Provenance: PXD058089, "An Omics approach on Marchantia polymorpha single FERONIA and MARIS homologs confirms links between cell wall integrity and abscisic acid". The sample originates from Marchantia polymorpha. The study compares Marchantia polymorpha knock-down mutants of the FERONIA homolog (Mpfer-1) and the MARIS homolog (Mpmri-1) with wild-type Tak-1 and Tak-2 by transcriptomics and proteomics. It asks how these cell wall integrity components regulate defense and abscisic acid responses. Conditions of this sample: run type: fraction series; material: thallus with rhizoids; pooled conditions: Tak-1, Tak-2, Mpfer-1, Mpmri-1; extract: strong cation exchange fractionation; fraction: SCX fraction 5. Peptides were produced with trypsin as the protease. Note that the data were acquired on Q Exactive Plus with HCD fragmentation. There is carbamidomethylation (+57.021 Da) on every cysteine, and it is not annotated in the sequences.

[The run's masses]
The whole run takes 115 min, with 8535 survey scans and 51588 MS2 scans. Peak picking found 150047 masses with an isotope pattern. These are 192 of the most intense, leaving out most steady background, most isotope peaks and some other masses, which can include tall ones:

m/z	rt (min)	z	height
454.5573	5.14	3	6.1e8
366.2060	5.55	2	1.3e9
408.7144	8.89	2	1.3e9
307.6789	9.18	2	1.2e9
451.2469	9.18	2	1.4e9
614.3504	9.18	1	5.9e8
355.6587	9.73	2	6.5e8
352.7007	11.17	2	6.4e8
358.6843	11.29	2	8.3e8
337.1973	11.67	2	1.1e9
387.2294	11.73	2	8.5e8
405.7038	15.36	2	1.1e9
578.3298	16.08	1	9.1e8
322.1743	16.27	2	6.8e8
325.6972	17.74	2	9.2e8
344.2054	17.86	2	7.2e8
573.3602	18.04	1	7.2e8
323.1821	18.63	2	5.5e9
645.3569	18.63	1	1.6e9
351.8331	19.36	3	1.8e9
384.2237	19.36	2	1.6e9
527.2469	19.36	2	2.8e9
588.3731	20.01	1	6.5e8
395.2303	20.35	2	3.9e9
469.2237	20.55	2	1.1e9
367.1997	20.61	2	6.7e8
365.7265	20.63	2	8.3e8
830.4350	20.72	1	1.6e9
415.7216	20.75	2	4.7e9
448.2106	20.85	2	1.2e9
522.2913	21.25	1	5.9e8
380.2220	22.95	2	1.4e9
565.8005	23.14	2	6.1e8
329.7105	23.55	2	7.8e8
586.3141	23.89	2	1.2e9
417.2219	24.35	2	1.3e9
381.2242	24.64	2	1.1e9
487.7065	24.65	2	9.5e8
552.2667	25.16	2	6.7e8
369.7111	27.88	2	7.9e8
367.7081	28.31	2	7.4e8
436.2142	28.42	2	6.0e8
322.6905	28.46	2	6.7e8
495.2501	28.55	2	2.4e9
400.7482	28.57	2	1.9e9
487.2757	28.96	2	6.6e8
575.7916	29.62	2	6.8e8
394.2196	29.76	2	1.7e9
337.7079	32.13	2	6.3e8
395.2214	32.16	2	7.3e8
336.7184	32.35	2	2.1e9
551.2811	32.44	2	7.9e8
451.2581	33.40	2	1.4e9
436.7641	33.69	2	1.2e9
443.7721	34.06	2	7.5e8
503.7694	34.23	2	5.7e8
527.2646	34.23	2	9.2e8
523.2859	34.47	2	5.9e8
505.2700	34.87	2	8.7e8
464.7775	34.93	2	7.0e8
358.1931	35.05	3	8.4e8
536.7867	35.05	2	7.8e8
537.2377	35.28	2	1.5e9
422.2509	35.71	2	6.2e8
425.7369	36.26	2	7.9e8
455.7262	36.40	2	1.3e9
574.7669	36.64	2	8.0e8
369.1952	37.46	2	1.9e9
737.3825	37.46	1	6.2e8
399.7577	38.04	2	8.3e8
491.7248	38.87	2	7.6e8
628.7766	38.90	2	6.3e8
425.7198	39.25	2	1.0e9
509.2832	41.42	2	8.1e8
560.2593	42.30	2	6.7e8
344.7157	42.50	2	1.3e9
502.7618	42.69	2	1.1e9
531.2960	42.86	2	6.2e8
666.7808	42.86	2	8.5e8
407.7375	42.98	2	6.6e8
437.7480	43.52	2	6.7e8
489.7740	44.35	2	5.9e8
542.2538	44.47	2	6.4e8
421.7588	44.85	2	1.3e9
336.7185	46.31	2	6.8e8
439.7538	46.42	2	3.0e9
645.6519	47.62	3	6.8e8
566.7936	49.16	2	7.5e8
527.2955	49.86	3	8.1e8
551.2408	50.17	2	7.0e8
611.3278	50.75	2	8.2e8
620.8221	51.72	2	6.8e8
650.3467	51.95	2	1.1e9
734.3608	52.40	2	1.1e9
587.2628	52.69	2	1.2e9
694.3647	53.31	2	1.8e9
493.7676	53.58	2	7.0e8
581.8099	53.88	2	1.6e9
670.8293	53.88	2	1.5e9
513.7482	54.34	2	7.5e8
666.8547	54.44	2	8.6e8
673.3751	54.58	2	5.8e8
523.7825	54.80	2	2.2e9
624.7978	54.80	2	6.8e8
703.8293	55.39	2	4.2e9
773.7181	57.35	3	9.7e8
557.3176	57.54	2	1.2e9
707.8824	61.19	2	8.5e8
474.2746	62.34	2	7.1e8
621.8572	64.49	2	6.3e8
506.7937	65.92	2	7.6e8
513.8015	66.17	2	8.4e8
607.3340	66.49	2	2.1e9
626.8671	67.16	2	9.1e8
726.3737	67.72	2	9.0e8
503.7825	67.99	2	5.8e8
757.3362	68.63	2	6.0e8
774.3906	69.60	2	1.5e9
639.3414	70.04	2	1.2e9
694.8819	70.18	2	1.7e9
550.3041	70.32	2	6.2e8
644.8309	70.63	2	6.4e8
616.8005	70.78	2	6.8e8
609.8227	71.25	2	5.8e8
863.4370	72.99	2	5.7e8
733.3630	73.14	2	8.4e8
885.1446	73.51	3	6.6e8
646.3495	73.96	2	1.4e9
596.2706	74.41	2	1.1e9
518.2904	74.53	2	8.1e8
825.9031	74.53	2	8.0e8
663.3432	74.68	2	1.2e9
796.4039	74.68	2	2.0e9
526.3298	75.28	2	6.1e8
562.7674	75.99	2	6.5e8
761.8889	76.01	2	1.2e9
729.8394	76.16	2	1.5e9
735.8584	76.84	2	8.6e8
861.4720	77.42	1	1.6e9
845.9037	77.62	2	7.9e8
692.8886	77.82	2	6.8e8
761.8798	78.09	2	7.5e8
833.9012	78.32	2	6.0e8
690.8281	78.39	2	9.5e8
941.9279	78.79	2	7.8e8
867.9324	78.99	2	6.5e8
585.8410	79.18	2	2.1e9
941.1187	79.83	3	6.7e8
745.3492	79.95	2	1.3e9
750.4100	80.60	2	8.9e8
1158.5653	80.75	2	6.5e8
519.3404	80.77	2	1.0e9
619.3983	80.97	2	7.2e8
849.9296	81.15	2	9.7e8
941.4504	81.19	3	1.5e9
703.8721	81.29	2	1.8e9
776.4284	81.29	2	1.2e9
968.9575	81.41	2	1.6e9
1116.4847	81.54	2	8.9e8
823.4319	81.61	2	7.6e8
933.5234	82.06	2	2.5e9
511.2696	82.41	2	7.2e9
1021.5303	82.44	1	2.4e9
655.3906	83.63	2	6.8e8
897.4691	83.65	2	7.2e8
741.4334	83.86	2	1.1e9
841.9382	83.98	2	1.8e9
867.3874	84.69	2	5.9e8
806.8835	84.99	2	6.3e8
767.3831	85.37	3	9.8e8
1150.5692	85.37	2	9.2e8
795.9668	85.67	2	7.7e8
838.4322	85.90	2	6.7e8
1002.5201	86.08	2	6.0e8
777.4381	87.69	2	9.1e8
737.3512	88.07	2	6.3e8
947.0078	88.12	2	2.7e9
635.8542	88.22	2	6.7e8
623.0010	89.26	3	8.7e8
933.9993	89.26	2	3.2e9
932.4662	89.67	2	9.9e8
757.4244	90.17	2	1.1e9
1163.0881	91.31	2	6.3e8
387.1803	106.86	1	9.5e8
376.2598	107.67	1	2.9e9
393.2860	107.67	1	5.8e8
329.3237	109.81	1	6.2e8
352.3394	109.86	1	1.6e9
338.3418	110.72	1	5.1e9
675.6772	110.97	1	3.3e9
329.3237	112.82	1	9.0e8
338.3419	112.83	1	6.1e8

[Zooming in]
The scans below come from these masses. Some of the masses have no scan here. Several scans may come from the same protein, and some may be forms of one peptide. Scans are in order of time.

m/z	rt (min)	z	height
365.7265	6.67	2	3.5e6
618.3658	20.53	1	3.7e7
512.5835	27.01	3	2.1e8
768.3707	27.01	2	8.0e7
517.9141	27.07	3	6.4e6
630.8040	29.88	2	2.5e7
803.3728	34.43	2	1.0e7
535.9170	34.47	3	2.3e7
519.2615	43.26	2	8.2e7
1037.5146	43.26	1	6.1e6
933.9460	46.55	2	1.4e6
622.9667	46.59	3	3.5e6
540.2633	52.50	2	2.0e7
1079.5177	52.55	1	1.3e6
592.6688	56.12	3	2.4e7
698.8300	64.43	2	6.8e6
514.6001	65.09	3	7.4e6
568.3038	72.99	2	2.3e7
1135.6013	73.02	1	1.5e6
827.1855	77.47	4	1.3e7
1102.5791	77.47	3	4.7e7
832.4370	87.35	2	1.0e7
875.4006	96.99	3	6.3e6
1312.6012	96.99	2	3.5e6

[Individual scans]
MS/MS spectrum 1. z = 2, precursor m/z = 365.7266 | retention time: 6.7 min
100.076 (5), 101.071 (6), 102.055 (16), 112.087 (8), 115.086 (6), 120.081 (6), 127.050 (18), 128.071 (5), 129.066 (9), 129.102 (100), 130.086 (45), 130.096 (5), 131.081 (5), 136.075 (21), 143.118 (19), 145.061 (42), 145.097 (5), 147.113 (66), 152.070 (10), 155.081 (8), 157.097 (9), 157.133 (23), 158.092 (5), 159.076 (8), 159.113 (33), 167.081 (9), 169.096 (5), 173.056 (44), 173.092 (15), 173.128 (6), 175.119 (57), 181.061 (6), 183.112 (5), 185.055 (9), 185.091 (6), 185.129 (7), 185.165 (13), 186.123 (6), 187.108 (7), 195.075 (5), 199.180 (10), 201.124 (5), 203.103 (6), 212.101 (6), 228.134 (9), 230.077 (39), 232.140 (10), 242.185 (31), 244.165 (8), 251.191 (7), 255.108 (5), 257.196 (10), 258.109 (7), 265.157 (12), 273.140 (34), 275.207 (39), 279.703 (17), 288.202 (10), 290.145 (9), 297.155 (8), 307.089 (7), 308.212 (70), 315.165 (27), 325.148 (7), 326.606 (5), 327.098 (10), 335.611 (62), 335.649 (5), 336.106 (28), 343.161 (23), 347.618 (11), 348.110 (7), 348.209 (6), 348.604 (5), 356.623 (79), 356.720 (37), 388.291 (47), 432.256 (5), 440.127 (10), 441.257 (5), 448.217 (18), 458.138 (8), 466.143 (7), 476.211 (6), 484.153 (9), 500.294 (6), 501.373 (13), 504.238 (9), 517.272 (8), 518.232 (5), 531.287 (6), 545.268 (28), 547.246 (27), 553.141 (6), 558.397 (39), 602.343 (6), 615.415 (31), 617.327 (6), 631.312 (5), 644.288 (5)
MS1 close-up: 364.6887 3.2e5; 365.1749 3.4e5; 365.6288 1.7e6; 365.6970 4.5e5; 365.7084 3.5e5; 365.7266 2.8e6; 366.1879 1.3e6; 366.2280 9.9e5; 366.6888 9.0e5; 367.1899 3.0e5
Peak annotations:
* 147.113 = y1 +K
* 275.207 = y2 +K
* 388.291 = y3 +I
* 501.373 = y4 +I
* 251.191 = y4^2
* 558.397 = y5 +G
* 279.703 = y5^2
* 615.415 = y6 +G
* 308.212 = y6^2
* 173.056 = b2 +DG
* 230.077 = b3 +G
* 343.161 = b4 +I
* 129.102 = y1-H2O
* 130.086 = y1-NH3
* 257.196 = y2-H2O
* 325.148 = b4-H2O
* 145.061 = a2
* 315.165 = a4
* 356.720 = precursor-H2O^2
* 228.134 = int. GGI
Call: DGGIIKK (99%)
Protein: peptidylprolyl isomerase (AXG93_2490s1560, A0A176W7I9)

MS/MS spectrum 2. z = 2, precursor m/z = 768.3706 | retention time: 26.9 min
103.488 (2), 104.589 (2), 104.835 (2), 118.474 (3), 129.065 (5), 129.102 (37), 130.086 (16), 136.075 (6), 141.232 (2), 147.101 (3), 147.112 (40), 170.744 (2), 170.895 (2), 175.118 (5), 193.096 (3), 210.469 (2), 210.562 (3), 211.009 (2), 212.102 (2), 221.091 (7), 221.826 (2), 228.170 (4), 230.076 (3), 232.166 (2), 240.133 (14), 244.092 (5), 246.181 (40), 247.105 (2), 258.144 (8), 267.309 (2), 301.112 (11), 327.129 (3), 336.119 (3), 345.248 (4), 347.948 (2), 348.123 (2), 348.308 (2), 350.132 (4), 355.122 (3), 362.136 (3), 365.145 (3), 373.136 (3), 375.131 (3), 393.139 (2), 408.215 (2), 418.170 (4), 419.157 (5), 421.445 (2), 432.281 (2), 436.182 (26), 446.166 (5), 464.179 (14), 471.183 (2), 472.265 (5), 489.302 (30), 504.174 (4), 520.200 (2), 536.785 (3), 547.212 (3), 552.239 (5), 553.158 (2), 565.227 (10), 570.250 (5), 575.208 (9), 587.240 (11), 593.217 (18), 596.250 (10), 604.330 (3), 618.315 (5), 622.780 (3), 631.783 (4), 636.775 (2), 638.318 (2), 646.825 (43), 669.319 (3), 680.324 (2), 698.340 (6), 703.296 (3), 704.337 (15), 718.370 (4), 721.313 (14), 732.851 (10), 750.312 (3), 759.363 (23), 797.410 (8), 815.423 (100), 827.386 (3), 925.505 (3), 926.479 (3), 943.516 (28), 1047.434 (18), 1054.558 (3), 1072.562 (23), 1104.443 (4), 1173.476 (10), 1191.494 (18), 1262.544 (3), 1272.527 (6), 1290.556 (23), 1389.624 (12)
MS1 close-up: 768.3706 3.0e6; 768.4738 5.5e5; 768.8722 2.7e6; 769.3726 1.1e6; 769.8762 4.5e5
Peak annotations:
* 147.112 = y1 +K
* 246.181 = y2 +V
* 345.248 = y3 +V
* 432.281 = y4 +S
* 489.302 = y5 +G
* 604.330 = y6 +D
* 718.370 = y7 +N
* 815.423 = y8 +P
* 408.215 = y8^2
* 943.516 = y9 +K
* 472.265 = y9^2
* 1072.562 = y10 +E
* 536.785 = y10^2
* 618.315 = y11^2 +Y
* 646.825 = y12^2 +G
* 704.337 = y13^2 +D
* 732.851 = y14^2 +G
* 129.065 = b2 +AG
* 244.092 = b3 +D
* 301.112 = b4 +G
* 464.179 = b5 +Y
* 593.217 = b6 +E
* 721.313 = b7 +K
* 1047.434 = b10 +PND
* 1191.494 = b12 +GS
* 596.250 = b12^2
* 1290.556 = b13 +V
* 1389.624 = b14 +V
* 129.102 = y1-H2O
* 130.086 = y1-NH3
* 228.170 = y2-H2O
* 797.410 = y8-H2O
* 925.505 = y9-H2O
* 1054.558 = y10-H2O
* 638.318 = y12-NH3^2
* 446.166 = b5-H2O
* 575.208 = b6-H2O
* 703.296 = b7-H2O
* 1173.476 = b12-H2O
* 587.240 = b12-H2O^2
* 636.775 = b13-H2O^2
* 436.182 = a5
* 565.227 = a6
* 759.363 = precursor-H2O^2
* 193.096 = int. GY-CO
* 212.102 = int. PN
* 221.091 = int. GY
* 230.076 = int. ND
* 240.133 = int. EK-H2O
* 258.144 = int. EK
* 327.129 = int. PND
* 336.119 = int. DGY
* 350.132 = int. GYE
* 393.139 = int. GDGY
* 471.183 = int. PNDGS
* 570.250 = int. PNDGSV
* 136.075 = immonium Y
Call: AGDGYEKPNDGSVVK (99%)
Protein: peptidylprolyl isomerase (AXG93_2490s1560, A0A176W7I9)

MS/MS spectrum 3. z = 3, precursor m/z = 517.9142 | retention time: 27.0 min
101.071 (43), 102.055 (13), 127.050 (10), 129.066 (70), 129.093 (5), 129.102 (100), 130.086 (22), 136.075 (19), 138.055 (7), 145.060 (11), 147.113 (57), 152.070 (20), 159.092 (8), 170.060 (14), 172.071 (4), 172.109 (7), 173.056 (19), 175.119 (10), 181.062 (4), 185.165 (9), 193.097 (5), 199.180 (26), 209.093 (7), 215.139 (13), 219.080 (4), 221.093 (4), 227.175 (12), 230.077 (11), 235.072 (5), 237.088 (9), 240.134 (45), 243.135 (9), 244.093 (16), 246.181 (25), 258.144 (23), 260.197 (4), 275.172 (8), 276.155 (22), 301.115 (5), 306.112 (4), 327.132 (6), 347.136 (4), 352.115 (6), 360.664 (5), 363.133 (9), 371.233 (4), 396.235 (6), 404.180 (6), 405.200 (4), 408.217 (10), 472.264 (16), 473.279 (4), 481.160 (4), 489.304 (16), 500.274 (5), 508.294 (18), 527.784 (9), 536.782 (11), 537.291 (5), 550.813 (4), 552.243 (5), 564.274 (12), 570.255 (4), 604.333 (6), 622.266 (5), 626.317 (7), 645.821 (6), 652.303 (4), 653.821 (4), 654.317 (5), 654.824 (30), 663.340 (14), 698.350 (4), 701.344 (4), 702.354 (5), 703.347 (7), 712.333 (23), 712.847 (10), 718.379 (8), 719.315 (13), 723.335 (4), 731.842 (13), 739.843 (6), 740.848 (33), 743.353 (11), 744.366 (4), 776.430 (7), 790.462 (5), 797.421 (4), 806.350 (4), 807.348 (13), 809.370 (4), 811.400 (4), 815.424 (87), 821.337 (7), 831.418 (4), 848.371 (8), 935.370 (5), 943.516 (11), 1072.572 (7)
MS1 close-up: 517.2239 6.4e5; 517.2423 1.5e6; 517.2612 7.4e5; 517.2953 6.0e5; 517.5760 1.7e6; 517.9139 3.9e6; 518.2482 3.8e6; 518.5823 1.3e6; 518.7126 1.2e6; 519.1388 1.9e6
Peak annotations: no assignments
Call: no confident match

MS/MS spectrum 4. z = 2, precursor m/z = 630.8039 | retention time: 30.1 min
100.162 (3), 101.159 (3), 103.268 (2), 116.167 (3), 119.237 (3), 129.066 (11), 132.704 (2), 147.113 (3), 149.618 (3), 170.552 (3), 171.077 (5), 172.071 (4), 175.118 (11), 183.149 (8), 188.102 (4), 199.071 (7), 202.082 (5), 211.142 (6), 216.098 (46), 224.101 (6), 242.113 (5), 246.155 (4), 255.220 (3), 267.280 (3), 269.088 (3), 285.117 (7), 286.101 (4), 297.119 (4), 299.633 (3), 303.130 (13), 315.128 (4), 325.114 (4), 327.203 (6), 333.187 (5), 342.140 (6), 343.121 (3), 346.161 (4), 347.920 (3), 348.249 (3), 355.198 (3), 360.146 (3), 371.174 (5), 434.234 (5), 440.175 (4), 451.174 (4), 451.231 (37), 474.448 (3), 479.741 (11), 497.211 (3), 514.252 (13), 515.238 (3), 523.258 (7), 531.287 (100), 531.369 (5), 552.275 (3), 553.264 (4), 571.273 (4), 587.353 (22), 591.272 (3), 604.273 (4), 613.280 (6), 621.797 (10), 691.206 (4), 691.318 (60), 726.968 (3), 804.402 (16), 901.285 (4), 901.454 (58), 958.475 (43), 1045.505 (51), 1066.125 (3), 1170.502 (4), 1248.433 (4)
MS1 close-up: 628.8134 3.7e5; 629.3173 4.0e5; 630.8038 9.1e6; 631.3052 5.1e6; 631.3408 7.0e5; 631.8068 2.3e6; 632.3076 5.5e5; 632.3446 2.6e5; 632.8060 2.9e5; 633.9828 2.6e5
Peak annotations:
* 175.118 = y1 +R
* 246.155 = y2 +A
* 333.187 = y3 +S
* 434.234 = y4 +T
* 531.287 = y5 +P
* 691.318 = y6 +C
* 346.161 = y6^2
* 804.402 = y7 +L
* 901.454 = y8 +P
* 451.231 = y8^2
* 958.475 = y9 +G
* 479.741 = y9^2
* 1045.505 = y10 +S
* 523.258 = y10^2
* 216.098 = b2 +TN
* 303.130 = b3 +S
* 360.146 = b4 +G
* 571.273 = y11-H2O^2
* 199.071 = b2-NH3
* 285.117 = b3-H2O
* 286.101 = b3-NH3
* 342.140 = b4-H2O
* 343.121 = b4-NH3
* 440.175 = b5-NH3
* 552.275 = b6-H2O
* 553.264 = b6-NH3
* 188.102 = a2
* 621.797 = precursor-H2O^2
* 183.149 = int. PL-CO
* 202.082 = int. NS
* 211.142 = int. PL
* 224.101 = int. SGP-H2O
* 242.113 = int. SGP
* 355.198 = int. SGPL
* 371.174 = int. PLC
Call: TNSGPLCPTSAR (99%)
Protein: Polysaccharide lyase (Mp_4g01700, A0AAF6B594)

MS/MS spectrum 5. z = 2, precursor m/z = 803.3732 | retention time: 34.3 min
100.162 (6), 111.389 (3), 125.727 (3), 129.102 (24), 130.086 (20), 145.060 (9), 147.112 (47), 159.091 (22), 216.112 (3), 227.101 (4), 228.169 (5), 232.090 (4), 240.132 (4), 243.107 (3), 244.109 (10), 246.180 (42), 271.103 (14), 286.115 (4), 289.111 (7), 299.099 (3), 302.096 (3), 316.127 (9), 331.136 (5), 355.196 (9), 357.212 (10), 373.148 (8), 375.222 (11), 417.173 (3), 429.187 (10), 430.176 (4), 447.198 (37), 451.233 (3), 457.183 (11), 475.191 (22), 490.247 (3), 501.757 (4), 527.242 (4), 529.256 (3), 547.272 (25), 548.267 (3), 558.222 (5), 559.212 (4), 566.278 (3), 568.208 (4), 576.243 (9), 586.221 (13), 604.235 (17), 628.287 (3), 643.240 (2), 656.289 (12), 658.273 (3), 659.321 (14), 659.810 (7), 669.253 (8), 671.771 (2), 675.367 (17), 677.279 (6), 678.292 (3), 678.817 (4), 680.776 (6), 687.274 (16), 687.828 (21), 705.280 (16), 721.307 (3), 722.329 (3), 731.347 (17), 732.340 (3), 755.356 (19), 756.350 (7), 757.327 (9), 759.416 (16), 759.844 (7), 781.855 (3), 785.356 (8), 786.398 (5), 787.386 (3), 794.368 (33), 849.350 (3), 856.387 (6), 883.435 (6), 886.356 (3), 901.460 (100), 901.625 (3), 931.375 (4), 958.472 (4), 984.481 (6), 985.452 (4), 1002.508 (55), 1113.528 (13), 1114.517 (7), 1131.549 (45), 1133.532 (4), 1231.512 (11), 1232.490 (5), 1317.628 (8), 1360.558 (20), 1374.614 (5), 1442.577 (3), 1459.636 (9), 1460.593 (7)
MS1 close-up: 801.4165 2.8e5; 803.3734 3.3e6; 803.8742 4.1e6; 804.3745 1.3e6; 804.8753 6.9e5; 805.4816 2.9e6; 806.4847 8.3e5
Peak annotations:
* 147.112 = y1 +K
* 246.180 = y2 +V
* 375.222 = y3 +E
* 490.247 = y4 +D
* 547.272 = y5 +G
* 675.367 = y6 +K
* 901.460 = y8 +PE
* 451.233 = y8^2
* 1002.508 = y9 +T
* 501.757 = y9^2
* 1131.549 = y10 +E
* 566.278 = y10^2
* 1317.628 = y11 +W
* 659.321 = y11^2
* 687.828 = y12^2 +G
* 731.347 = y13^2 +S
* 145.060 = b2 +SG
* 232.090 = b3 +S
* 289.111 = b4 +G
* 475.191 = b5 +W
* 604.235 = b6 +E
* 705.280 = b7 +T
* 931.375 = b9 +PE
* 1231.512 = b12 +KGD
* 1360.558 = b13 +E
* 1459.636 = b14 +V
* 129.102 = y1-H2O
* 130.086 = y1-NH3
* 228.169 = y2-H2O
* 357.212 = y3-H2O
* 529.256 = y5-H2O
* 786.398 = y7-H2O
* 787.386 = y7-NH3
* 1113.528 = y10-H2O
* 1114.517 = y10-NH3
* 678.817 = y12-H2O^2
* 271.103 = b4-H2O
* 457.183 = b5-H2O
* 586.221 = b6-H2O
* 687.274 = b7-H2O
* 721.307 = b14-H2O^2
* 447.198 = a5
* 576.243 = a6
* 794.368 = precursor-H2O^2
* 216.112 = int. GW-CO
* 227.101 = int. PE
* 244.109 = int. GW
* 302.096 = int. GDE
* 316.127 = int. WE
* 331.136 = int. SGW
* 355.196 = int. PEK
* 373.148 = int. GWE
* 417.173 = int. WET
* 527.242 = int. PEKGD
* 656.289 = int. PEKGDE
* 159.091 = immonium W
Call: SGSGWETPEKGDEVK (99%)
Protein: peptidylprolyl isomerase (AXG93_2490s1560, A0A176W7I9)

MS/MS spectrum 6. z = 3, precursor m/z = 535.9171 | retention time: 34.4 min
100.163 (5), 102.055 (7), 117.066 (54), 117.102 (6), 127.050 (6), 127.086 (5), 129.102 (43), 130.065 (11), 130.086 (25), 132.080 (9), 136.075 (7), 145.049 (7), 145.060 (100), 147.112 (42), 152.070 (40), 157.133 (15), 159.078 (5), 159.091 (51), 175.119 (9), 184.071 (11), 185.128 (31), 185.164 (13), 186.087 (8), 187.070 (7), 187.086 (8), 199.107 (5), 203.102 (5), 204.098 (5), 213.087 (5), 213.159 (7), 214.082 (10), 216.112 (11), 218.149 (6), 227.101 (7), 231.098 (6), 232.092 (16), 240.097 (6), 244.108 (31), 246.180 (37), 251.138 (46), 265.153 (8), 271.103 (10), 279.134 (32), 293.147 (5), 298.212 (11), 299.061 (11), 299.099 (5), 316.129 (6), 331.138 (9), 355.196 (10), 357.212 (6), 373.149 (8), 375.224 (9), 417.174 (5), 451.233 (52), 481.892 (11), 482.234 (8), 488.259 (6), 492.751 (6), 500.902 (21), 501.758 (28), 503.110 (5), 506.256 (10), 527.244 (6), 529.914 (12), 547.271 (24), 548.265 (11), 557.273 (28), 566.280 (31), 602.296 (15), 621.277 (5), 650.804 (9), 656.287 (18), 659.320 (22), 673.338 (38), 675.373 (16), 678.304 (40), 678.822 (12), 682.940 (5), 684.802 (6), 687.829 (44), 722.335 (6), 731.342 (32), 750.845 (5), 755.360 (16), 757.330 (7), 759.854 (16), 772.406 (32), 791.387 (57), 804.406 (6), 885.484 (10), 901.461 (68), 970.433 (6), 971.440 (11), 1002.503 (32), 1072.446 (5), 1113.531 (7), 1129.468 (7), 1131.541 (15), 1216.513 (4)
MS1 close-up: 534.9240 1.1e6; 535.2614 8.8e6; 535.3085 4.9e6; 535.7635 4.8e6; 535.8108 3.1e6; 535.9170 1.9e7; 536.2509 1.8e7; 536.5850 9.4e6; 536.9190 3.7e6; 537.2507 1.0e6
The same neutral mass as scan 5, at another charge and at about the same time. Shared peaks include that scan's y8^2, y9, y9^2, y10, y10^2, y11^2, y12^2 and y13^2.
Peak annotations:
* 147.112 = y1 +K
* 246.180 = y2 +V
* 375.224 = y3 +E
* 547.271 = y5 +GD
* 675.373 = y6 +K
* 804.406 = y7 +E
* 901.461 = y8 +P
* 451.233 = y8^2
* 1002.503 = y9 +T
* 501.758 = y9^2
* 1131.541 = y10 +E
* 566.280 = y10^2
* 659.320 = y11^2 +W
* 687.829 = y12^2 +G
* 731.342 = y13^2 +S
* 759.854 = y14^2 +G
* 145.060 = b2 +SG
* 232.092 = b3 +S
* 129.102 = y1-H2O
* 130.086 = y1-NH3
* 357.212 = y3-H2O
* 492.751 = y9-H2O^2
* 1113.531 = y10-H2O
* 557.273 = y10-H2O^2
* 650.804 = y11-NH3^2
* 678.822 = y12-H2O^2
* 722.335 = y13-H2O^2
* 750.845 = y14-H2O^2
* 127.050 = b2-H2O
* 214.082 = b3-H2O
* 271.103 = b4-H2O
* 117.066 = a2
* 204.098 = a3
* 529.914 = precursor-H2O^3
* 199.107 = int. TP
* 203.102 = int. ET-CO
* 213.087 = int. ET-H2O
* 216.112 = int. GW-CO
* 227.101 = int. PE
* 231.098 = int. ET
* 244.108 = int. GW
* 316.129 = int. WE
* 331.138 = int. SGW
* 355.196 = int. PEK
* 373.149 = int. GWE
* 417.174 = int. WET
* 527.244 = int. PEKGD
* 656.287 = int. PEKGDE
* 102.055 = immonium E
* 159.091 = immonium W
Call: SGSGWETPEKGDEVK (99%)
Protein: peptidylprolyl isomerase (AXG93_2490s1560, A0A176W7I9)
Further peaks fit a co-eluting peptide: ALIVANQANR [z=2] - y1 175.119, b2 185.128, b3 298.212, y4 488.259, y5 602.296, y6 673.338, y7 772.406, y8 885.484

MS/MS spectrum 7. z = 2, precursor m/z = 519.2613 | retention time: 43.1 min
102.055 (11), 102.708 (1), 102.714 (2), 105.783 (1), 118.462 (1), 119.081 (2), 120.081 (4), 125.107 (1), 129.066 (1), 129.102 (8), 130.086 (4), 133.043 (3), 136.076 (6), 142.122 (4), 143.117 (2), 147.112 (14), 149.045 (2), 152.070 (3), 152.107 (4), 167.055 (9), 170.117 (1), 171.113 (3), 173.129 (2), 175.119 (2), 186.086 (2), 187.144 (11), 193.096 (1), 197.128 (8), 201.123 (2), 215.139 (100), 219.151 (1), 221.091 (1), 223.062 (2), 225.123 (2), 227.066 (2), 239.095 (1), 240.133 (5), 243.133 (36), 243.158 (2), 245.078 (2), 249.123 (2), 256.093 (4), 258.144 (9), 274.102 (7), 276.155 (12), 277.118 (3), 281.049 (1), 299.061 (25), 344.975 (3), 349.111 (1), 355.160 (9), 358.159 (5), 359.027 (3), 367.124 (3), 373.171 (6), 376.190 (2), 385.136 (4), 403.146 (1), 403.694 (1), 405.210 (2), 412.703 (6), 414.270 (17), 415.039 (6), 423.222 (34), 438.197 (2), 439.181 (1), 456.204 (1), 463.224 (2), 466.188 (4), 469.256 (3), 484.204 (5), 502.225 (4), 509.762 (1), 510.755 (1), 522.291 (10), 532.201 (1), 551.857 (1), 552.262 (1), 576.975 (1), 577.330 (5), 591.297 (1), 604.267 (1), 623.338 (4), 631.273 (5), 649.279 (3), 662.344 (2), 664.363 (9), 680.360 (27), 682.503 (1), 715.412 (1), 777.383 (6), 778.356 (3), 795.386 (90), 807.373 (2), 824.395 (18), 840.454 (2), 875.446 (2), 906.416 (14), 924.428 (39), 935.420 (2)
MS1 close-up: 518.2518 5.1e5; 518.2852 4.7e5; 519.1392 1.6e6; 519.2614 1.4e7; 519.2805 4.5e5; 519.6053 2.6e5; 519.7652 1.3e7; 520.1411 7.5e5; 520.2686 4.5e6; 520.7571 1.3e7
Peak annotations:
* 147.112 = y1 +K
* 276.155 = y2 +E
* 423.222 = y3 +F
* 522.291 = y4 +V
* 623.338 = y5 +T
* 680.360 = y6 +G
* 795.386 = y7 +D
* 924.428 = y8 +E
* 243.133 = b2 +LE
* 358.159 = b3 +D
* 129.102 = y1-H2O
* 130.086 = y1-NH3
* 258.144 = y2-H2O
* 405.210 = y3-H2O
* 662.344 = y6-H2O
* 777.383 = y7-H2O
* 778.356 = y7-NH3
* 906.416 = y8-H2O
* 225.123 = b2-H2O
* 215.139 = a2
* 173.129 = int. TV-CO
* 201.123 = int. TV
* 227.066 = int. ED-H2O
* 245.078 = int. ED
* 249.123 = int. FE-CO
* 256.093 = int. DGT-H2O
* 274.102 = int. DGT
* 277.118 = int. FE
* 373.171 = int. DGTV
* 403.146 = int. EDGT
* 102.055 = immonium E
* 120.081 = immonium F
Call: LEDGTVFEK (99%)
Protein: peptidylprolyl isomerase (AXG93_2490s1560, A0A176W7I9)

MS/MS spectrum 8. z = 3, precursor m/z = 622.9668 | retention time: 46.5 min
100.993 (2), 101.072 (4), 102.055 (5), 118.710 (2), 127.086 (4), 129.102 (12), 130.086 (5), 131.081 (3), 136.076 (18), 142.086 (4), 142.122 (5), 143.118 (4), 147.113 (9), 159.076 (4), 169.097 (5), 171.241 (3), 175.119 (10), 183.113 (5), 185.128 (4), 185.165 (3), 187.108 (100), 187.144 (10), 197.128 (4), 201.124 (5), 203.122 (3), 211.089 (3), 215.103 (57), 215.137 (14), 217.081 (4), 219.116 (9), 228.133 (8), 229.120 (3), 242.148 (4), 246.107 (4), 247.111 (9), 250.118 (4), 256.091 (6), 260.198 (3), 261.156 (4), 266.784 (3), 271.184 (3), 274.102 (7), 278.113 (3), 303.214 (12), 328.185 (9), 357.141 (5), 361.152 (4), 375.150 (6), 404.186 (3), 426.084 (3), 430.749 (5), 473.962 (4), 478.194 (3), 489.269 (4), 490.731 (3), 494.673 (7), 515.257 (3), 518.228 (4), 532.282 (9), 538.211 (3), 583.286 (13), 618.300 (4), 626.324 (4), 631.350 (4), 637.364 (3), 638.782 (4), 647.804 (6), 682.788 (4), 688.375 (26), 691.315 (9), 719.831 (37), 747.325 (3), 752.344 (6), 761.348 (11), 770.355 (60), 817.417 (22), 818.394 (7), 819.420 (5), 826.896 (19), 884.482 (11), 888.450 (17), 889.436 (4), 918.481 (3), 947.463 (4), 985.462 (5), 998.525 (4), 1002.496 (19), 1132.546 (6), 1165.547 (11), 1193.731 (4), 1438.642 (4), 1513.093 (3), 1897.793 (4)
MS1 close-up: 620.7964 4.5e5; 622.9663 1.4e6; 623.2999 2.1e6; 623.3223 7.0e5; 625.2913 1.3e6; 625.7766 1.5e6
Peak annotations:
* 147.113 = y1 +K
* 303.214 = y2 +R
* 532.282 = y4 +ND
* 631.350 = y5 +V
* 688.375 = y6 +G
* 817.417 = y7 +E
* 888.450 = y8 +A
* 1002.496 = y9 +N
* 1165.547 = y10 +Y
* 583.286 = y10^2
* 647.804 = y11^2 +E
* 691.315 = y12^2 +S
* 1438.642 = y13 +G
* 719.831 = y13^2
* 770.355 = y14^2 +T
* 826.896 = y15^2 +I
* 215.103 = b2 +DV
* 328.185 = b3 +I
* 129.102 = y1-H2O
* 130.086 = y1-NH3
* 515.257 = y4-NH3
* 985.462 = y9-NH3
* 761.348 = y14-H2O^2
* 187.108 = a2
* 131.081 = int. TG-CO
* 159.076 = int. TG
* 187.144 = int. IT-CO
* 197.128 = int. IT-H2O
* 215.137 = int. IT
* 217.081 = int. SE
* 246.107 = int. TGS
* 250.118 = int. YN-CO
* 256.091 = int. GSE-H2O
* 274.102 = int. GSE
* 278.113 = int. YN
* 375.150 = int. TGSE
* 478.194 = int. EYNA
* 102.055 = immonium E
* 136.076 = immonium Y
Call: DVITGSEYNAEGVNDRK (99%)
Protein: Phosphate-induced protein 1 (AXG93_2374s1100, A0A176WK48)

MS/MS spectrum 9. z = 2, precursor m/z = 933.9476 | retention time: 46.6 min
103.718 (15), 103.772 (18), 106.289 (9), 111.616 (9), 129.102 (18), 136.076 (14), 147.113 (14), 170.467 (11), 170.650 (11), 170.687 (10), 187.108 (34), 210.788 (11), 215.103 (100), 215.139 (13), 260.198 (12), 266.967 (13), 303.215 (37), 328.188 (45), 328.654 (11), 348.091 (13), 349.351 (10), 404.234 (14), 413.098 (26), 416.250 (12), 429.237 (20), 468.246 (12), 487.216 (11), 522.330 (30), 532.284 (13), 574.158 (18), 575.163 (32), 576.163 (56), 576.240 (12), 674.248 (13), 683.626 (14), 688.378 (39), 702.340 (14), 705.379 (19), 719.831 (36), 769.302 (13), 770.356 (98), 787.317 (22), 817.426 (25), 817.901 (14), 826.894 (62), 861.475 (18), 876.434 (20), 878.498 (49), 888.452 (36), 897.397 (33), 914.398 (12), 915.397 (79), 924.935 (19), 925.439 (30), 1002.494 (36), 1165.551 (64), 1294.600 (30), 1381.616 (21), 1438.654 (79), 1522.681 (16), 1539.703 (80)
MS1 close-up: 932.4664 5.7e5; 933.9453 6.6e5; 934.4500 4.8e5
Same neutral mass as scan 8, at another charge and at about the same time. Shared peaks include scan 8's y7, y8, y9, y10, y13, y13^2, y14^2 and y15^2.
Peak annotations:
* 147.113 = y1 +K
* 303.215 = y2 +R
* 532.284 = y4 +ND
* 688.378 = y6 +GV
* 817.426 = y7 +E
* 888.452 = y8 +A
* 1002.494 = y9 +N
* 1165.551 = y10 +Y
* 1294.600 = y11 +E
* 1381.616 = y12 +S
* 1438.654 = y13 +G
* 719.831 = y13^2
* 1539.703 = y14 +T
* 770.356 = y14^2
* 826.894 = y15^2 +I
* 876.434 = y16^2 +V
* 215.103 = b2 +DV
* 328.188 = b3 +I
* 429.237 = b4 +T
* 702.340 = b7 +GSE
* 129.102 = y1-H2O
* 1522.681 = y14-NH3
* 817.901 = y15-H2O^2
* 468.246 = b5-H2O
* 187.108 = a2
* 924.935 = precursor-H2O^2
* 925.439 = precursor-NH3^2
* 215.139 = int. IT
* 136.076 = immonium Y
Call: DVITGSEYNAEGVNDRK (99%)
Protein: Phosphate-induced protein 1 (AXG93_2374s1100, A0A176WK48)

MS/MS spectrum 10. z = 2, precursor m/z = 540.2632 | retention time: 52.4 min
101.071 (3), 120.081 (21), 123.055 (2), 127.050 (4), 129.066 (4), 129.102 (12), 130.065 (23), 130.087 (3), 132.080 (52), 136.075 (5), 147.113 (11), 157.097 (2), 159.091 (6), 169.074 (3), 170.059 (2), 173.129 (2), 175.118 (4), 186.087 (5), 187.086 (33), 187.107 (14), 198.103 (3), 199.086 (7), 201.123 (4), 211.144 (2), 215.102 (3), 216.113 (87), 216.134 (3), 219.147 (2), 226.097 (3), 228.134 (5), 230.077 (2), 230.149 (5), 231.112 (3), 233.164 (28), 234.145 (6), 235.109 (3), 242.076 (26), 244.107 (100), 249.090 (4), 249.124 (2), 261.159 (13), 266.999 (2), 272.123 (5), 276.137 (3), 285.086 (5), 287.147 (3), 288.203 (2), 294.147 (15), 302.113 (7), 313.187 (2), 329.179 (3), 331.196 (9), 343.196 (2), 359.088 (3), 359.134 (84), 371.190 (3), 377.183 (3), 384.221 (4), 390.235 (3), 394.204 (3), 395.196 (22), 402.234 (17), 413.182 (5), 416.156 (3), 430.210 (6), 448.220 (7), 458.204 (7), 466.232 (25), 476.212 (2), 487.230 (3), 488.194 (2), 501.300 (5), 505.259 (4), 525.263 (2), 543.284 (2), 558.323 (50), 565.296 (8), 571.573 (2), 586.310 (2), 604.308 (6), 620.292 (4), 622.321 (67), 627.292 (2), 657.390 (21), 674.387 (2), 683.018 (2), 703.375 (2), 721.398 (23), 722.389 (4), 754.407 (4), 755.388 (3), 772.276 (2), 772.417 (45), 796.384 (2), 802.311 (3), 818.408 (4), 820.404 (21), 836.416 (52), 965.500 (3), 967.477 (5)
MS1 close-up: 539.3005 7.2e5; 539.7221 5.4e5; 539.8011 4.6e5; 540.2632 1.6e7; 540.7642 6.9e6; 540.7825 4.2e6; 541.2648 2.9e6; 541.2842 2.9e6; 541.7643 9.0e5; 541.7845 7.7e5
Peak annotations:
* 147.113 = y1 +K
* 294.147 = y2 +M[+15.9949]
* 395.196 = y3 +T
* 466.232 = y4 +A
* 565.296 = y5 +V
* 622.321 = y6 +G
* 836.416 = y8 +DV
* 244.107 = b2 +GW
* 359.134 = b3 +D
* 458.204 = b4 +V
* 129.102 = y1-H2O
* 130.087 = y1-NH3
* 230.149 = y2-CH4SO
* 276.137 = y2-H2O
* 331.196 = y3-CH4SO
* 377.183 = y3-H2O
* 402.234 = y4-CH4SO
* 448.220 = y4-H2O
* 501.300 = y5-CH4SO
* 558.323 = y6-CH4SO
* 604.308 = y6-H2O
* 657.390 = y7-CH4SO
* 703.375 = y7-H2O
* 772.417 = y8-CH4SO
* 818.408 = y8-H2O
* 226.097 = b2-H2O
* 216.113 = a2
* 430.210 = a4
* 157.097 = int. VG
* 187.107 = int. DV-CO
* 215.102 = int. DV
* 228.134 = int. GVA
* 249.090 = int. TM[+15.9949]
* 272.123 = int. DVG
* 302.113 = int. WD
* 329.179 = int. GVAT
* 371.190 = int. DVGV
* 159.091 = immonium W
Call: GWDVGVATM[+15.9949]K (99%)
Protein: peptidylprolyl isomerase (AXG93_2490s1560, A0A176W7I9)

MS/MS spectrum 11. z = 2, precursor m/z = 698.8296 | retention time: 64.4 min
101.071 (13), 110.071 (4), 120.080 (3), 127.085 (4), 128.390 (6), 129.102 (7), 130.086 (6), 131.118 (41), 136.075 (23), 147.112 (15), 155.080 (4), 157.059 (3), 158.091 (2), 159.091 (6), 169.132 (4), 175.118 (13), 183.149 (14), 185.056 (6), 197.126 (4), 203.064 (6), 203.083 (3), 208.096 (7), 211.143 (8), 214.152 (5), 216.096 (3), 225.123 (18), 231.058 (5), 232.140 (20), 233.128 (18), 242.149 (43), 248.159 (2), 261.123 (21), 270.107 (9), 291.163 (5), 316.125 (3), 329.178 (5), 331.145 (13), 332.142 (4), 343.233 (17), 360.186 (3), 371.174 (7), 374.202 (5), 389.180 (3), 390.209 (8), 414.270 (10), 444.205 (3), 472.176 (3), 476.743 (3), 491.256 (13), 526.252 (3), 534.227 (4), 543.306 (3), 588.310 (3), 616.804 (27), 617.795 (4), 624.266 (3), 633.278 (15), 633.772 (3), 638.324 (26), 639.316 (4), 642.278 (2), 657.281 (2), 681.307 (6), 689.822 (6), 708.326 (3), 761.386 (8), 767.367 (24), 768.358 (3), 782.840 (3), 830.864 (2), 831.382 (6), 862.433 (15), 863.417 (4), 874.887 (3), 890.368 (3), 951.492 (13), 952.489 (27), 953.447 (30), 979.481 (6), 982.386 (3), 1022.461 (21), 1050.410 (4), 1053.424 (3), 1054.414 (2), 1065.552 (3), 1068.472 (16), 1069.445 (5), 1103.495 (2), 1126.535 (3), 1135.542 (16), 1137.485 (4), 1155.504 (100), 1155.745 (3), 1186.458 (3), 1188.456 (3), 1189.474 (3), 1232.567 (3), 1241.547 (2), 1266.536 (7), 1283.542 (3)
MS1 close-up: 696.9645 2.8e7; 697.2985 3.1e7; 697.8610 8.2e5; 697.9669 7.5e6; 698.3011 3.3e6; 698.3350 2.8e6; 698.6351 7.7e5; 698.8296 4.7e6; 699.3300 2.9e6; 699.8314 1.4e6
Peak annotations:
* 175.118 = y1 +R
* 390.209 = y3 +SQ
* 491.256 = y4 +T
* 638.324 = y5 +F
* 767.367 = y6 +E
* 953.447 = y7 +W
* 1068.472 = y8 +D
* 1155.504 = y9 +S
* 642.278 = y10^2 +Q
* 242.149 = b2 +LQ
* 329.178 = b3 +S
* 444.205 = b4 +D
* 158.091 = y1-NH3
* 1137.485 = y9-H2O
* 1266.536 = y10-NH3
* 633.278 = y10-H2O^2
* 633.772 = y10-NH3^2
* 225.123 = b2-NH3
* 214.152 = a2
* 689.822 = precursor-H2O^2
* 101.071 = immonium Q
* 120.080 = immonium F
* 159.091 = immonium W
Call: LQSDWEFTSQR (99%)
Protein: Polysaccharide lyase (Mp_4g01700, A0AAF6B594)

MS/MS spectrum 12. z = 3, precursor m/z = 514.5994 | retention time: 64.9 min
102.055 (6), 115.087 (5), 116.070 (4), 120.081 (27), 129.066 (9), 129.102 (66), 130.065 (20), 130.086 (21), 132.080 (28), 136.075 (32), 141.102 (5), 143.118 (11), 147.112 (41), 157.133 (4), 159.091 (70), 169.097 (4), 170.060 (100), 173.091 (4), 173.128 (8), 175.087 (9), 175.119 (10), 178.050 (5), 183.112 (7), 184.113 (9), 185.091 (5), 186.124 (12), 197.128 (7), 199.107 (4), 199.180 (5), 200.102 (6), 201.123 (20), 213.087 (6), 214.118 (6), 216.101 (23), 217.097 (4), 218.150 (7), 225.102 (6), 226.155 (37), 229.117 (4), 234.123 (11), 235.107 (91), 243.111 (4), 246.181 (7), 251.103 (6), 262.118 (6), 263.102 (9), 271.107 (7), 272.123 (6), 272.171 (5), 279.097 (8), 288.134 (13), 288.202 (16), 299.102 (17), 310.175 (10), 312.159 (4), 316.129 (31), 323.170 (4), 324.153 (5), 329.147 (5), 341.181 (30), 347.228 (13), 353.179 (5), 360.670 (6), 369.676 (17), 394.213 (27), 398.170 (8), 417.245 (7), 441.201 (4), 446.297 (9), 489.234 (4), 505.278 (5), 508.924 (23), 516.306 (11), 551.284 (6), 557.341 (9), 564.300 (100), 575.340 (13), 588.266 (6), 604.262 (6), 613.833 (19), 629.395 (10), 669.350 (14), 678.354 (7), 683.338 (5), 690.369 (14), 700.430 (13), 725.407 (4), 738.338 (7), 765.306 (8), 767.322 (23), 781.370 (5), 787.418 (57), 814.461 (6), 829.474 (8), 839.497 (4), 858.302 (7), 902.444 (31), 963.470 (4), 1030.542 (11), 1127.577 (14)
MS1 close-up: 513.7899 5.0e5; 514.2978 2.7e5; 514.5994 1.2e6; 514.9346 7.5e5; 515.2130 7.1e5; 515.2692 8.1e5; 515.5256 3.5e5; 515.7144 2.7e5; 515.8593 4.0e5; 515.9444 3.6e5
Peak annotations:
* 147.112 = y1 +K
* 246.181 = y2 +V
* 347.228 = y3 +T
* 446.297 = y4 +V
* 575.340 = y5 +E
* 690.369 = y6 +D
* 787.418 = y7 +P
* 394.213 = y7^2
* 902.444 = y8 +D
* 1030.542 = y9 +K
* 564.300 = y10^2 +P
* 613.833 = y11^2 +V
* 678.354 = y12^2 +E
* 316.129 = b2 +WE
* 129.102 = y1-H2O
* 130.086 = y1-NH3
* 669.350 = y12-H2O^2
* 312.159 = b5-NH3^2
* 738.338 = b6-NH3
* 369.676 = b6-NH3^2
* 288.134 = a2
* 508.924 = precursor-NH3^3
* 341.181 = int. PKD
* 441.201 = int. PDEV
* 102.055 = immonium E
* 159.091 = immonium W
Call: WEVPKDPDEVTVK (99%)
Protein: peptidylprolyl isomerase (AXG93_2490s1560, A0A176W7I9)

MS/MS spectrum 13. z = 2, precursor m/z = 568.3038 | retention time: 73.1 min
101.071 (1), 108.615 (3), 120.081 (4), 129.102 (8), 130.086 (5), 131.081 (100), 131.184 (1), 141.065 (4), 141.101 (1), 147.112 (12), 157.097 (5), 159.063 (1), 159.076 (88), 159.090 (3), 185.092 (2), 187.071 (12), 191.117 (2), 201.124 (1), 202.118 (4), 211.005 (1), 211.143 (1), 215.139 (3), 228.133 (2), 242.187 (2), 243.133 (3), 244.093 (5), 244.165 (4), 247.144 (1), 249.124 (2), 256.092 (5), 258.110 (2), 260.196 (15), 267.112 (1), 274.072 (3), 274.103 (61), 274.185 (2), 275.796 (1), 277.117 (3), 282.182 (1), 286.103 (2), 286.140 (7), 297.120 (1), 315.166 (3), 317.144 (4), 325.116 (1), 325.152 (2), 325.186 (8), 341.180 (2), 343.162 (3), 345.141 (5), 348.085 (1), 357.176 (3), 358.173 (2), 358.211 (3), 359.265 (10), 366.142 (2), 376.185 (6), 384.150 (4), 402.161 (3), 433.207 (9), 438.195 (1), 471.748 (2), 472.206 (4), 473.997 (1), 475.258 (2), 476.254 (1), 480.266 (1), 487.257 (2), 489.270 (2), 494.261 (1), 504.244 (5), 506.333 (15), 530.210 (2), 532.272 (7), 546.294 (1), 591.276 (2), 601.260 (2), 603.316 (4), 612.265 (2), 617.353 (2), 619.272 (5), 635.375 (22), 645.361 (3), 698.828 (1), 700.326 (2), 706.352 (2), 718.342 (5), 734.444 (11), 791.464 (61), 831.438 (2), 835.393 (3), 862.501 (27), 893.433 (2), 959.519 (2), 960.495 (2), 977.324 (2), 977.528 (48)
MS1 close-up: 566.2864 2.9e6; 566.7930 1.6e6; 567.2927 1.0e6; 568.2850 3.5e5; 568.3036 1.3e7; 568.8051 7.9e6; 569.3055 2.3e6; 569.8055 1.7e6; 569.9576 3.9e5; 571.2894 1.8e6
Peak annotations:
* 147.112 = y1 +K
* 260.196 = y2 +L
* 359.265 = y3 +V
* 506.333 = y4 +F
* 635.375 = y5 +E
* 734.444 = y6 +V
* 791.464 = y7 +G
* 862.501 = y8 +A
* 977.528 = y9 +D
* 489.270 = y9^2
* 159.076 = b2 +SA
* 274.103 = b3 +D
* 345.141 = b4 +A
* 402.161 = b5 +G
* 129.102 = y1-H2O
* 130.086 = y1-NH3
* 242.187 = y2-H2O
* 959.519 = y9-H2O
* 960.495 = y9-NH3
* 480.266 = y9-H2O^2
* 141.065 = b2-H2O
* 256.092 = b3-H2O
* 384.150 = b5-H2O
* 612.265 = b7-H2O
* 131.081 = a2
* 317.144 = a4
* 157.097 = int. GV
* 187.071 = int. AD
* 228.133 = int. AGV
* 244.093 = int. DAG
* 247.144 = int. FV
* 249.124 = int. EF-CO
* 258.110 = int. ADA
* 277.117 = int. EF
* 286.140 = int. GVE
* 343.162 = int. DAGV
* 357.176 = int. AGVE
* 358.173 = int. VEF-H2O
* 376.185 = int. VEF
* 433.207 = int. GVEF
* 475.258 = int. VEFV
* 120.081 = immonium F
Call: SADAGVEFVLK (99%)
Protein: peptidylprolyl isomerase (AXG93_2490s1560, A0A176W7I9)

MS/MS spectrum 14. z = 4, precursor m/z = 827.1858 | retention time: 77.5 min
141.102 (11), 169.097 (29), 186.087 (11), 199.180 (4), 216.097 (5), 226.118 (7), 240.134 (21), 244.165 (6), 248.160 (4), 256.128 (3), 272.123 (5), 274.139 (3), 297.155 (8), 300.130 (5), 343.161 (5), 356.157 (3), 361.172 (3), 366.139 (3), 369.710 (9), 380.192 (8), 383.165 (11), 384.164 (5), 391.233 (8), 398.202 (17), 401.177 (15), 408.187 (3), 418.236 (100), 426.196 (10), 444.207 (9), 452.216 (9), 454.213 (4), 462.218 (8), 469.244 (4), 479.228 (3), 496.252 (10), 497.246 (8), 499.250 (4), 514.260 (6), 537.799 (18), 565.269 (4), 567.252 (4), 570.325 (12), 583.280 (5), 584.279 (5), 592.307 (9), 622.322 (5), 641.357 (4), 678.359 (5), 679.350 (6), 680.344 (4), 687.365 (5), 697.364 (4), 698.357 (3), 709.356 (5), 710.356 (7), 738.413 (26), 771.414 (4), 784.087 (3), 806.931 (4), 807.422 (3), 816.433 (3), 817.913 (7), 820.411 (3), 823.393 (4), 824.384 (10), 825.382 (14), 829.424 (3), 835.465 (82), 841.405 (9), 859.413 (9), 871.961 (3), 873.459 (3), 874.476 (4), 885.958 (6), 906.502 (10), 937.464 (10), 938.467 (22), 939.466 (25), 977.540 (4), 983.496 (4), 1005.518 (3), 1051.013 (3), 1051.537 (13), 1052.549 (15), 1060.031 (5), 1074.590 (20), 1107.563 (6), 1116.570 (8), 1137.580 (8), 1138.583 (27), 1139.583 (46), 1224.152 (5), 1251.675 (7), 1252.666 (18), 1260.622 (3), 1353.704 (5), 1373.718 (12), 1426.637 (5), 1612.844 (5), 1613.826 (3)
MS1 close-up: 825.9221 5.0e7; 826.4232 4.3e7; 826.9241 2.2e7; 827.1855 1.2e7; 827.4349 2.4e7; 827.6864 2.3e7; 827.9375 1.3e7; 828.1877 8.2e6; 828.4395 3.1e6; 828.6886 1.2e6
Peak annotations:
* 244.165 = y2 +PK
* 570.325 = y6
* 641.357 = y7 +A
* 738.413 = y8 +P
* 369.710 = y8^2
* 835.465 = y9 +P
* 418.236 = y9^2
* 906.502 = y10 +A
* 977.540 = y11 +A
* 1074.590 = y12 +P
* 537.799 = y12^2
* 784.087 = y24^3
* 1224.152 = y25^2 +P
* 816.433 = y25^3
* 361.172 = b4
* 462.218 = b5 +T
* 859.413 = b9
* 1060.031 = b21^2
* 1116.570 = b22^2 +L
* 272.123 = b3-H2O
* 343.161 = b4-H2O
* 444.207 = b5-H2O
* 841.405 = b9-H2O
* 1051.013 = b21-H2O^2
* 1107.563 = b22-H2O^2
* 141.102 = int. PA-CO
* 169.097 = int. PA
* 226.118 = int. PQ
* 240.134 = int. PAA
* 256.128 = int. PAS
* 274.139 = int. TTA
* 297.155 = int. PQA
* 391.233 = int. PPPV
* 398.202 = int. ATPQ
* 592.307 = int. PQATPP
Call: STTATPQATPPPVPSRPMVDSLPAAPPAPASAPK (90%)
Protein: Lipoyl-binding domain-containing protein (AXG93_1335s1120, A0A176W7L6)
Further peaks fit a co-eluting peptide: ANNTLSIIDSGIGM[+15.9949]TK [z=2] - b2 186.087, y2 248.160, b3 300.130, b4 401.177, y4 452.216, b5 514.260, y6 622.322, y7 709.356, y8 824.384, y9 937.464, y11 1137.580

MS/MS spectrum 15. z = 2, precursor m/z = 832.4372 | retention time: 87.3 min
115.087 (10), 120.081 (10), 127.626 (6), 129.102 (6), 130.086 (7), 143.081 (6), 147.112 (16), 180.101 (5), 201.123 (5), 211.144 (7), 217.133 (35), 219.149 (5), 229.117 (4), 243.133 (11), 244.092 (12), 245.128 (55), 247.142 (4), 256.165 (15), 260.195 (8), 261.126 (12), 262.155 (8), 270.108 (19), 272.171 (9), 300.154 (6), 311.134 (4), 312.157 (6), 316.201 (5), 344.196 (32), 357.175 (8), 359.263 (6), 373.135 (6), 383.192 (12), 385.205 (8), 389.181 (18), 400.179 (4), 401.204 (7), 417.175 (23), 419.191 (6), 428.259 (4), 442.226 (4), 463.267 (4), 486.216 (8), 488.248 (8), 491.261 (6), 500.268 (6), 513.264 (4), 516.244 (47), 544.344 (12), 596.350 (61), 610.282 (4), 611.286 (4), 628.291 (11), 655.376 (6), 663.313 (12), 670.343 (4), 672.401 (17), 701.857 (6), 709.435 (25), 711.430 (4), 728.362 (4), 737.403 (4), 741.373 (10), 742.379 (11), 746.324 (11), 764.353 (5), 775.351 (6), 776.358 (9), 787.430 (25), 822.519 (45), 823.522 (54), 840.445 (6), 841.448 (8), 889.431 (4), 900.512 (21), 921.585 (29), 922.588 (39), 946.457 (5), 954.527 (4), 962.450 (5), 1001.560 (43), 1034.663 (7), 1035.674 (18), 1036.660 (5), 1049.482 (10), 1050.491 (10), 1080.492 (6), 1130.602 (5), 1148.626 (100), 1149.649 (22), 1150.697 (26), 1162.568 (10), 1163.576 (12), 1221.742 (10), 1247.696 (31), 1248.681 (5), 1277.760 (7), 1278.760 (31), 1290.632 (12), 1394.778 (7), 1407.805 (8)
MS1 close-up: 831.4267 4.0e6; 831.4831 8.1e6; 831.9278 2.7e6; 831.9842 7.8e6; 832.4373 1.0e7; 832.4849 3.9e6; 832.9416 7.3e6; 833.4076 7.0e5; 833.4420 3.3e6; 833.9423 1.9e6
Peak annotations:
* 147.112 = y1 +K
* 260.195 = y2 +I
* 359.263 = y3 +V
* 544.344 = y5 +GQ
* 672.401 = y6 +Q
* 787.430 = y7 +D
* 900.512 = y8 +L
* 1001.560 = y9 +T
* 1148.626 = y10 +F
* 1247.696 = y11 +V
* 270.108 = b3 +GDP
* 417.175 = b4 +F
* 516.244 = b5 +V
* 663.313 = b6 +F
* 764.353 = b7 +T
* 129.102 = y1-H2O
* 130.086 = y1-NH3
* 655.376 = y6-NH3
* 737.403 = y13-H2O^2
* 389.181 = a4
* 488.248 = a5
* 344.196 = int. PFV
* 357.175 = int. LDQ
* 491.261 = int. PFVF
* 120.081 = immonium F
Call: GDPFVFTLDQGQVIK (99%)
Protein: peptidylprolyl isomerase (AXG93_2490s1560, A0A176W7I9)

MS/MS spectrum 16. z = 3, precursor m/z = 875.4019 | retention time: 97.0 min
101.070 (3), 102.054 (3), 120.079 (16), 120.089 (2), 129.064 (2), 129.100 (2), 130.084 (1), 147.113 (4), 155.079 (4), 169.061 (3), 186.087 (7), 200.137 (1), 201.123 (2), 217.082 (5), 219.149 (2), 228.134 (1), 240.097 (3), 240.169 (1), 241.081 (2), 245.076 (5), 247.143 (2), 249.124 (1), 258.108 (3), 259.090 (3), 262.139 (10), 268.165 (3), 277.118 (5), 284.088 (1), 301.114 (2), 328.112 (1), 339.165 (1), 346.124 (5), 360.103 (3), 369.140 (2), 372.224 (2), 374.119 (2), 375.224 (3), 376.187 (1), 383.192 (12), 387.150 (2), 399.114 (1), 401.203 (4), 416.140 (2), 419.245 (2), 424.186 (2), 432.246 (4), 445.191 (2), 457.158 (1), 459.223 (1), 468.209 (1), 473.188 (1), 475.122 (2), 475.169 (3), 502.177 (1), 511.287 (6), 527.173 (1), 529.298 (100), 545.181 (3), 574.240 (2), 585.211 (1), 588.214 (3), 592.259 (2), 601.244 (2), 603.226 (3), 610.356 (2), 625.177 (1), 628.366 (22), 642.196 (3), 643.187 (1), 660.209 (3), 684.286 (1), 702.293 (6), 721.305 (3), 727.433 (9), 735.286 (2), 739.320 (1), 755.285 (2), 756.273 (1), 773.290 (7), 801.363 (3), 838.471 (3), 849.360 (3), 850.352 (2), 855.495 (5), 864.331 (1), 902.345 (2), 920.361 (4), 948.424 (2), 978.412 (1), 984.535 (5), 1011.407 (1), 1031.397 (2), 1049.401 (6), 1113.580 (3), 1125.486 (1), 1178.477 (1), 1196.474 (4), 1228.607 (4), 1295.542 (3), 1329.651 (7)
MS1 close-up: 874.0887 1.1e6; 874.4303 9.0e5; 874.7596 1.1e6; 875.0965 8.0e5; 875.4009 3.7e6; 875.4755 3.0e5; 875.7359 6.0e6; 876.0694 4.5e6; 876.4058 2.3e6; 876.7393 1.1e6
Peak annotations:
* 147.113 = y1 +K
* 262.139 = y2 +D
* 375.224 = y3 +L
* 432.246 = y4 +G
* 529.298 = y5 +P
* 628.366 = y6 +V
* 727.433 = y7 +V
* 855.495 = y8 +Q
* 984.535 = y9 +E
* 1113.580 = y10 +E
* 1228.607 = y11 +D
* 1329.651 = y12 +T
* 186.087 = b2 +GQ
* 301.114 = b3 +D
* 416.140 = b4 +D
* 545.181 = b5 +E
* 660.209 = b6 +D
* 773.290 = b7 +L
* 920.361 = b8 +F
* 1049.401 = b9 +E
* 1196.474 = b10 +F
* 1295.542 = b11 +V
* 129.100 = y1-H2O
* 130.084 = y1-NH3
* 511.287 = y5-H2O
* 610.356 = y6-H2O
* 838.471 = y8-NH3
* 419.245 = y8-H2O^2
* 169.061 = b2-NH3
* 284.088 = b3-NH3
* 399.114 = b4-NH3
* 527.173 = b5-H2O
* 642.196 = b6-H2O
* 643.187 = b6-NH3
* 755.285 = b7-H2O
* 756.273 = b7-NH3
* 902.345 = b8-H2O
* 1031.397 = b9-H2O
* 200.137 = int. QV-CO
* 201.123 = int. VT
* 217.082 = int. TD
* 219.149 = int. FV-CO
* 228.134 = int. QV
* 240.097 = int. EQ-H2O
* 241.081 = int. EE-H2O
* 245.076 = int. DE
* 247.143 = int. FV
* 249.124 = int. FE-CO
* 258.108 = int. EQ
* 259.090 = int. EE
* 268.165 = int. PGL
* 277.118 = int. FE
* 328.112 = int. TDE-H2O
* 346.124 = int. TDE
* 360.103 = int. DDE
* 369.140 = int. EEQ-H2O
* 374.119 = int. DEE
* 376.187 = int. DLF
* 383.192 = int. PGLD
* 387.150 = int. EEQ
* 424.186 = int. FEF
* 445.191 = int. VTDE
* 473.188 = int. DEDL
* 475.169 = int. TDEE
* 502.177 = int. DEEQ
* 101.070 = immonium Q
* 102.054 = immonium E
* 120.079 = immonium F
Call: GQDDEDLFEFVTDEEQVVPGLDK (99%)
Protein: peptidylprolyl isomerase (AXG93_2490s1560, A0A176W7I9)

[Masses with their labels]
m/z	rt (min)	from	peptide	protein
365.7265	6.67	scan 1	DGGIIKK	peptidylprolyl isomerase (A0A176W7I9)
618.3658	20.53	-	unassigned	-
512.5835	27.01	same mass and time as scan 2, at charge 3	AGDGYEKPNDGSVVK	peptidylprolyl isomerase (A0A176W7I9)
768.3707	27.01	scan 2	AGDGYEKPNDGSVVK	peptidylprolyl isomerase (A0A176W7I9)
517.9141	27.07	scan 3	unassigned	-
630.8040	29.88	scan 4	TNSGPLCPTSAR	Polysaccharide lyase (A0AAF6B594)
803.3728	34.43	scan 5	SGSGWETPEKGDEVK	peptidylprolyl isomerase (A0A176W7I9)
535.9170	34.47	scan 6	SGSGWETPEKGDEVK	peptidylprolyl isomerase (A0A176W7I9)
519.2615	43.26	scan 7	LEDGTVFEK	peptidylprolyl isomerase (A0A176W7I9)
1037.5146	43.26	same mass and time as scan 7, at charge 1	LEDGTVFEK	peptidylprolyl isomerase (A0A176W7I9)
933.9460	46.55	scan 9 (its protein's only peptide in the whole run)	DVITGSEYNAEGVNDRK	Phosphate-induced protein 1 (A0A176WK48) (rests on one peptide)
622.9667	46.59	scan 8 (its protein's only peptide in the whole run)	DVITGSEYNAEGVNDRK	Phosphate-induced protein 1 (A0A176WK48) (rests on one peptide)
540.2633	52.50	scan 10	GWDVGVATM[+15.9949]K	peptidylprolyl isomerase (A0A176W7I9)
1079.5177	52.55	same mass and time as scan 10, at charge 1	GWDVGVATM[+15.9949]K	peptidylprolyl isomerase (A0A176W7I9)
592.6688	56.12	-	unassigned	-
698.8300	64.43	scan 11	LQSDWEFTSQR	Polysaccharide lyase (A0AAF6B594)
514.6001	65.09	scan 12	WEVPKDPDEVTVK	peptidylprolyl isomerase (A0A176W7I9)
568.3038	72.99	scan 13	SADAGVEFVLK	peptidylprolyl isomerase (A0A176W7I9)
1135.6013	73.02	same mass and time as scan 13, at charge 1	SADAGVEFVLK	peptidylprolyl isomerase (A0A176W7I9)
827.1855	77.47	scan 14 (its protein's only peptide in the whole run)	STTATPQATPPPVPSRPMVDSLPAAPPAPASAPK	Lipoyl-binding domain-containing protein (A0A176W7L6) (rests on one peptide)
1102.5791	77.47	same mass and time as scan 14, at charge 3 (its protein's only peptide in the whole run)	STTATPQATPPPVPSRPMVDSLPAAPPAPASAPK	Lipoyl-binding domain-containing protein (A0A176W7L6) (rests on one peptide)
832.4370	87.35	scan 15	GDPFVFTLDQGQVIK	peptidylprolyl isomerase (A0A176W7I9)
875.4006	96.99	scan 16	GQDDEDLFEFVTDEEQVVPGLDK	peptidylprolyl isomerase (A0A176W7I9)
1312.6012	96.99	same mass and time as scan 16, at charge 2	GQDDEDLFEFVTDEEQVVPGLDK	peptidylprolyl isomerase (A0A176W7I9)

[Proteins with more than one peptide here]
- Scans 1, 2, 5, 6, 7, 10, 12, 13, 15 and 16: 9 peptides of peptidylprolyl isomerase (AXG93_2490s1560, A0A176W7I9). These scans cover residues 52-66, 86-110, 158-164, 172-184, 198-208, 287-301, 308-316 and 318-340 of its 579 residues.
- Scans 4 and 11: 2 peptides of Polysaccharide lyase (Mp_4g01700, A0AAF6B594). These scans cover residues 149-159 and 195-206 of its 309 residues.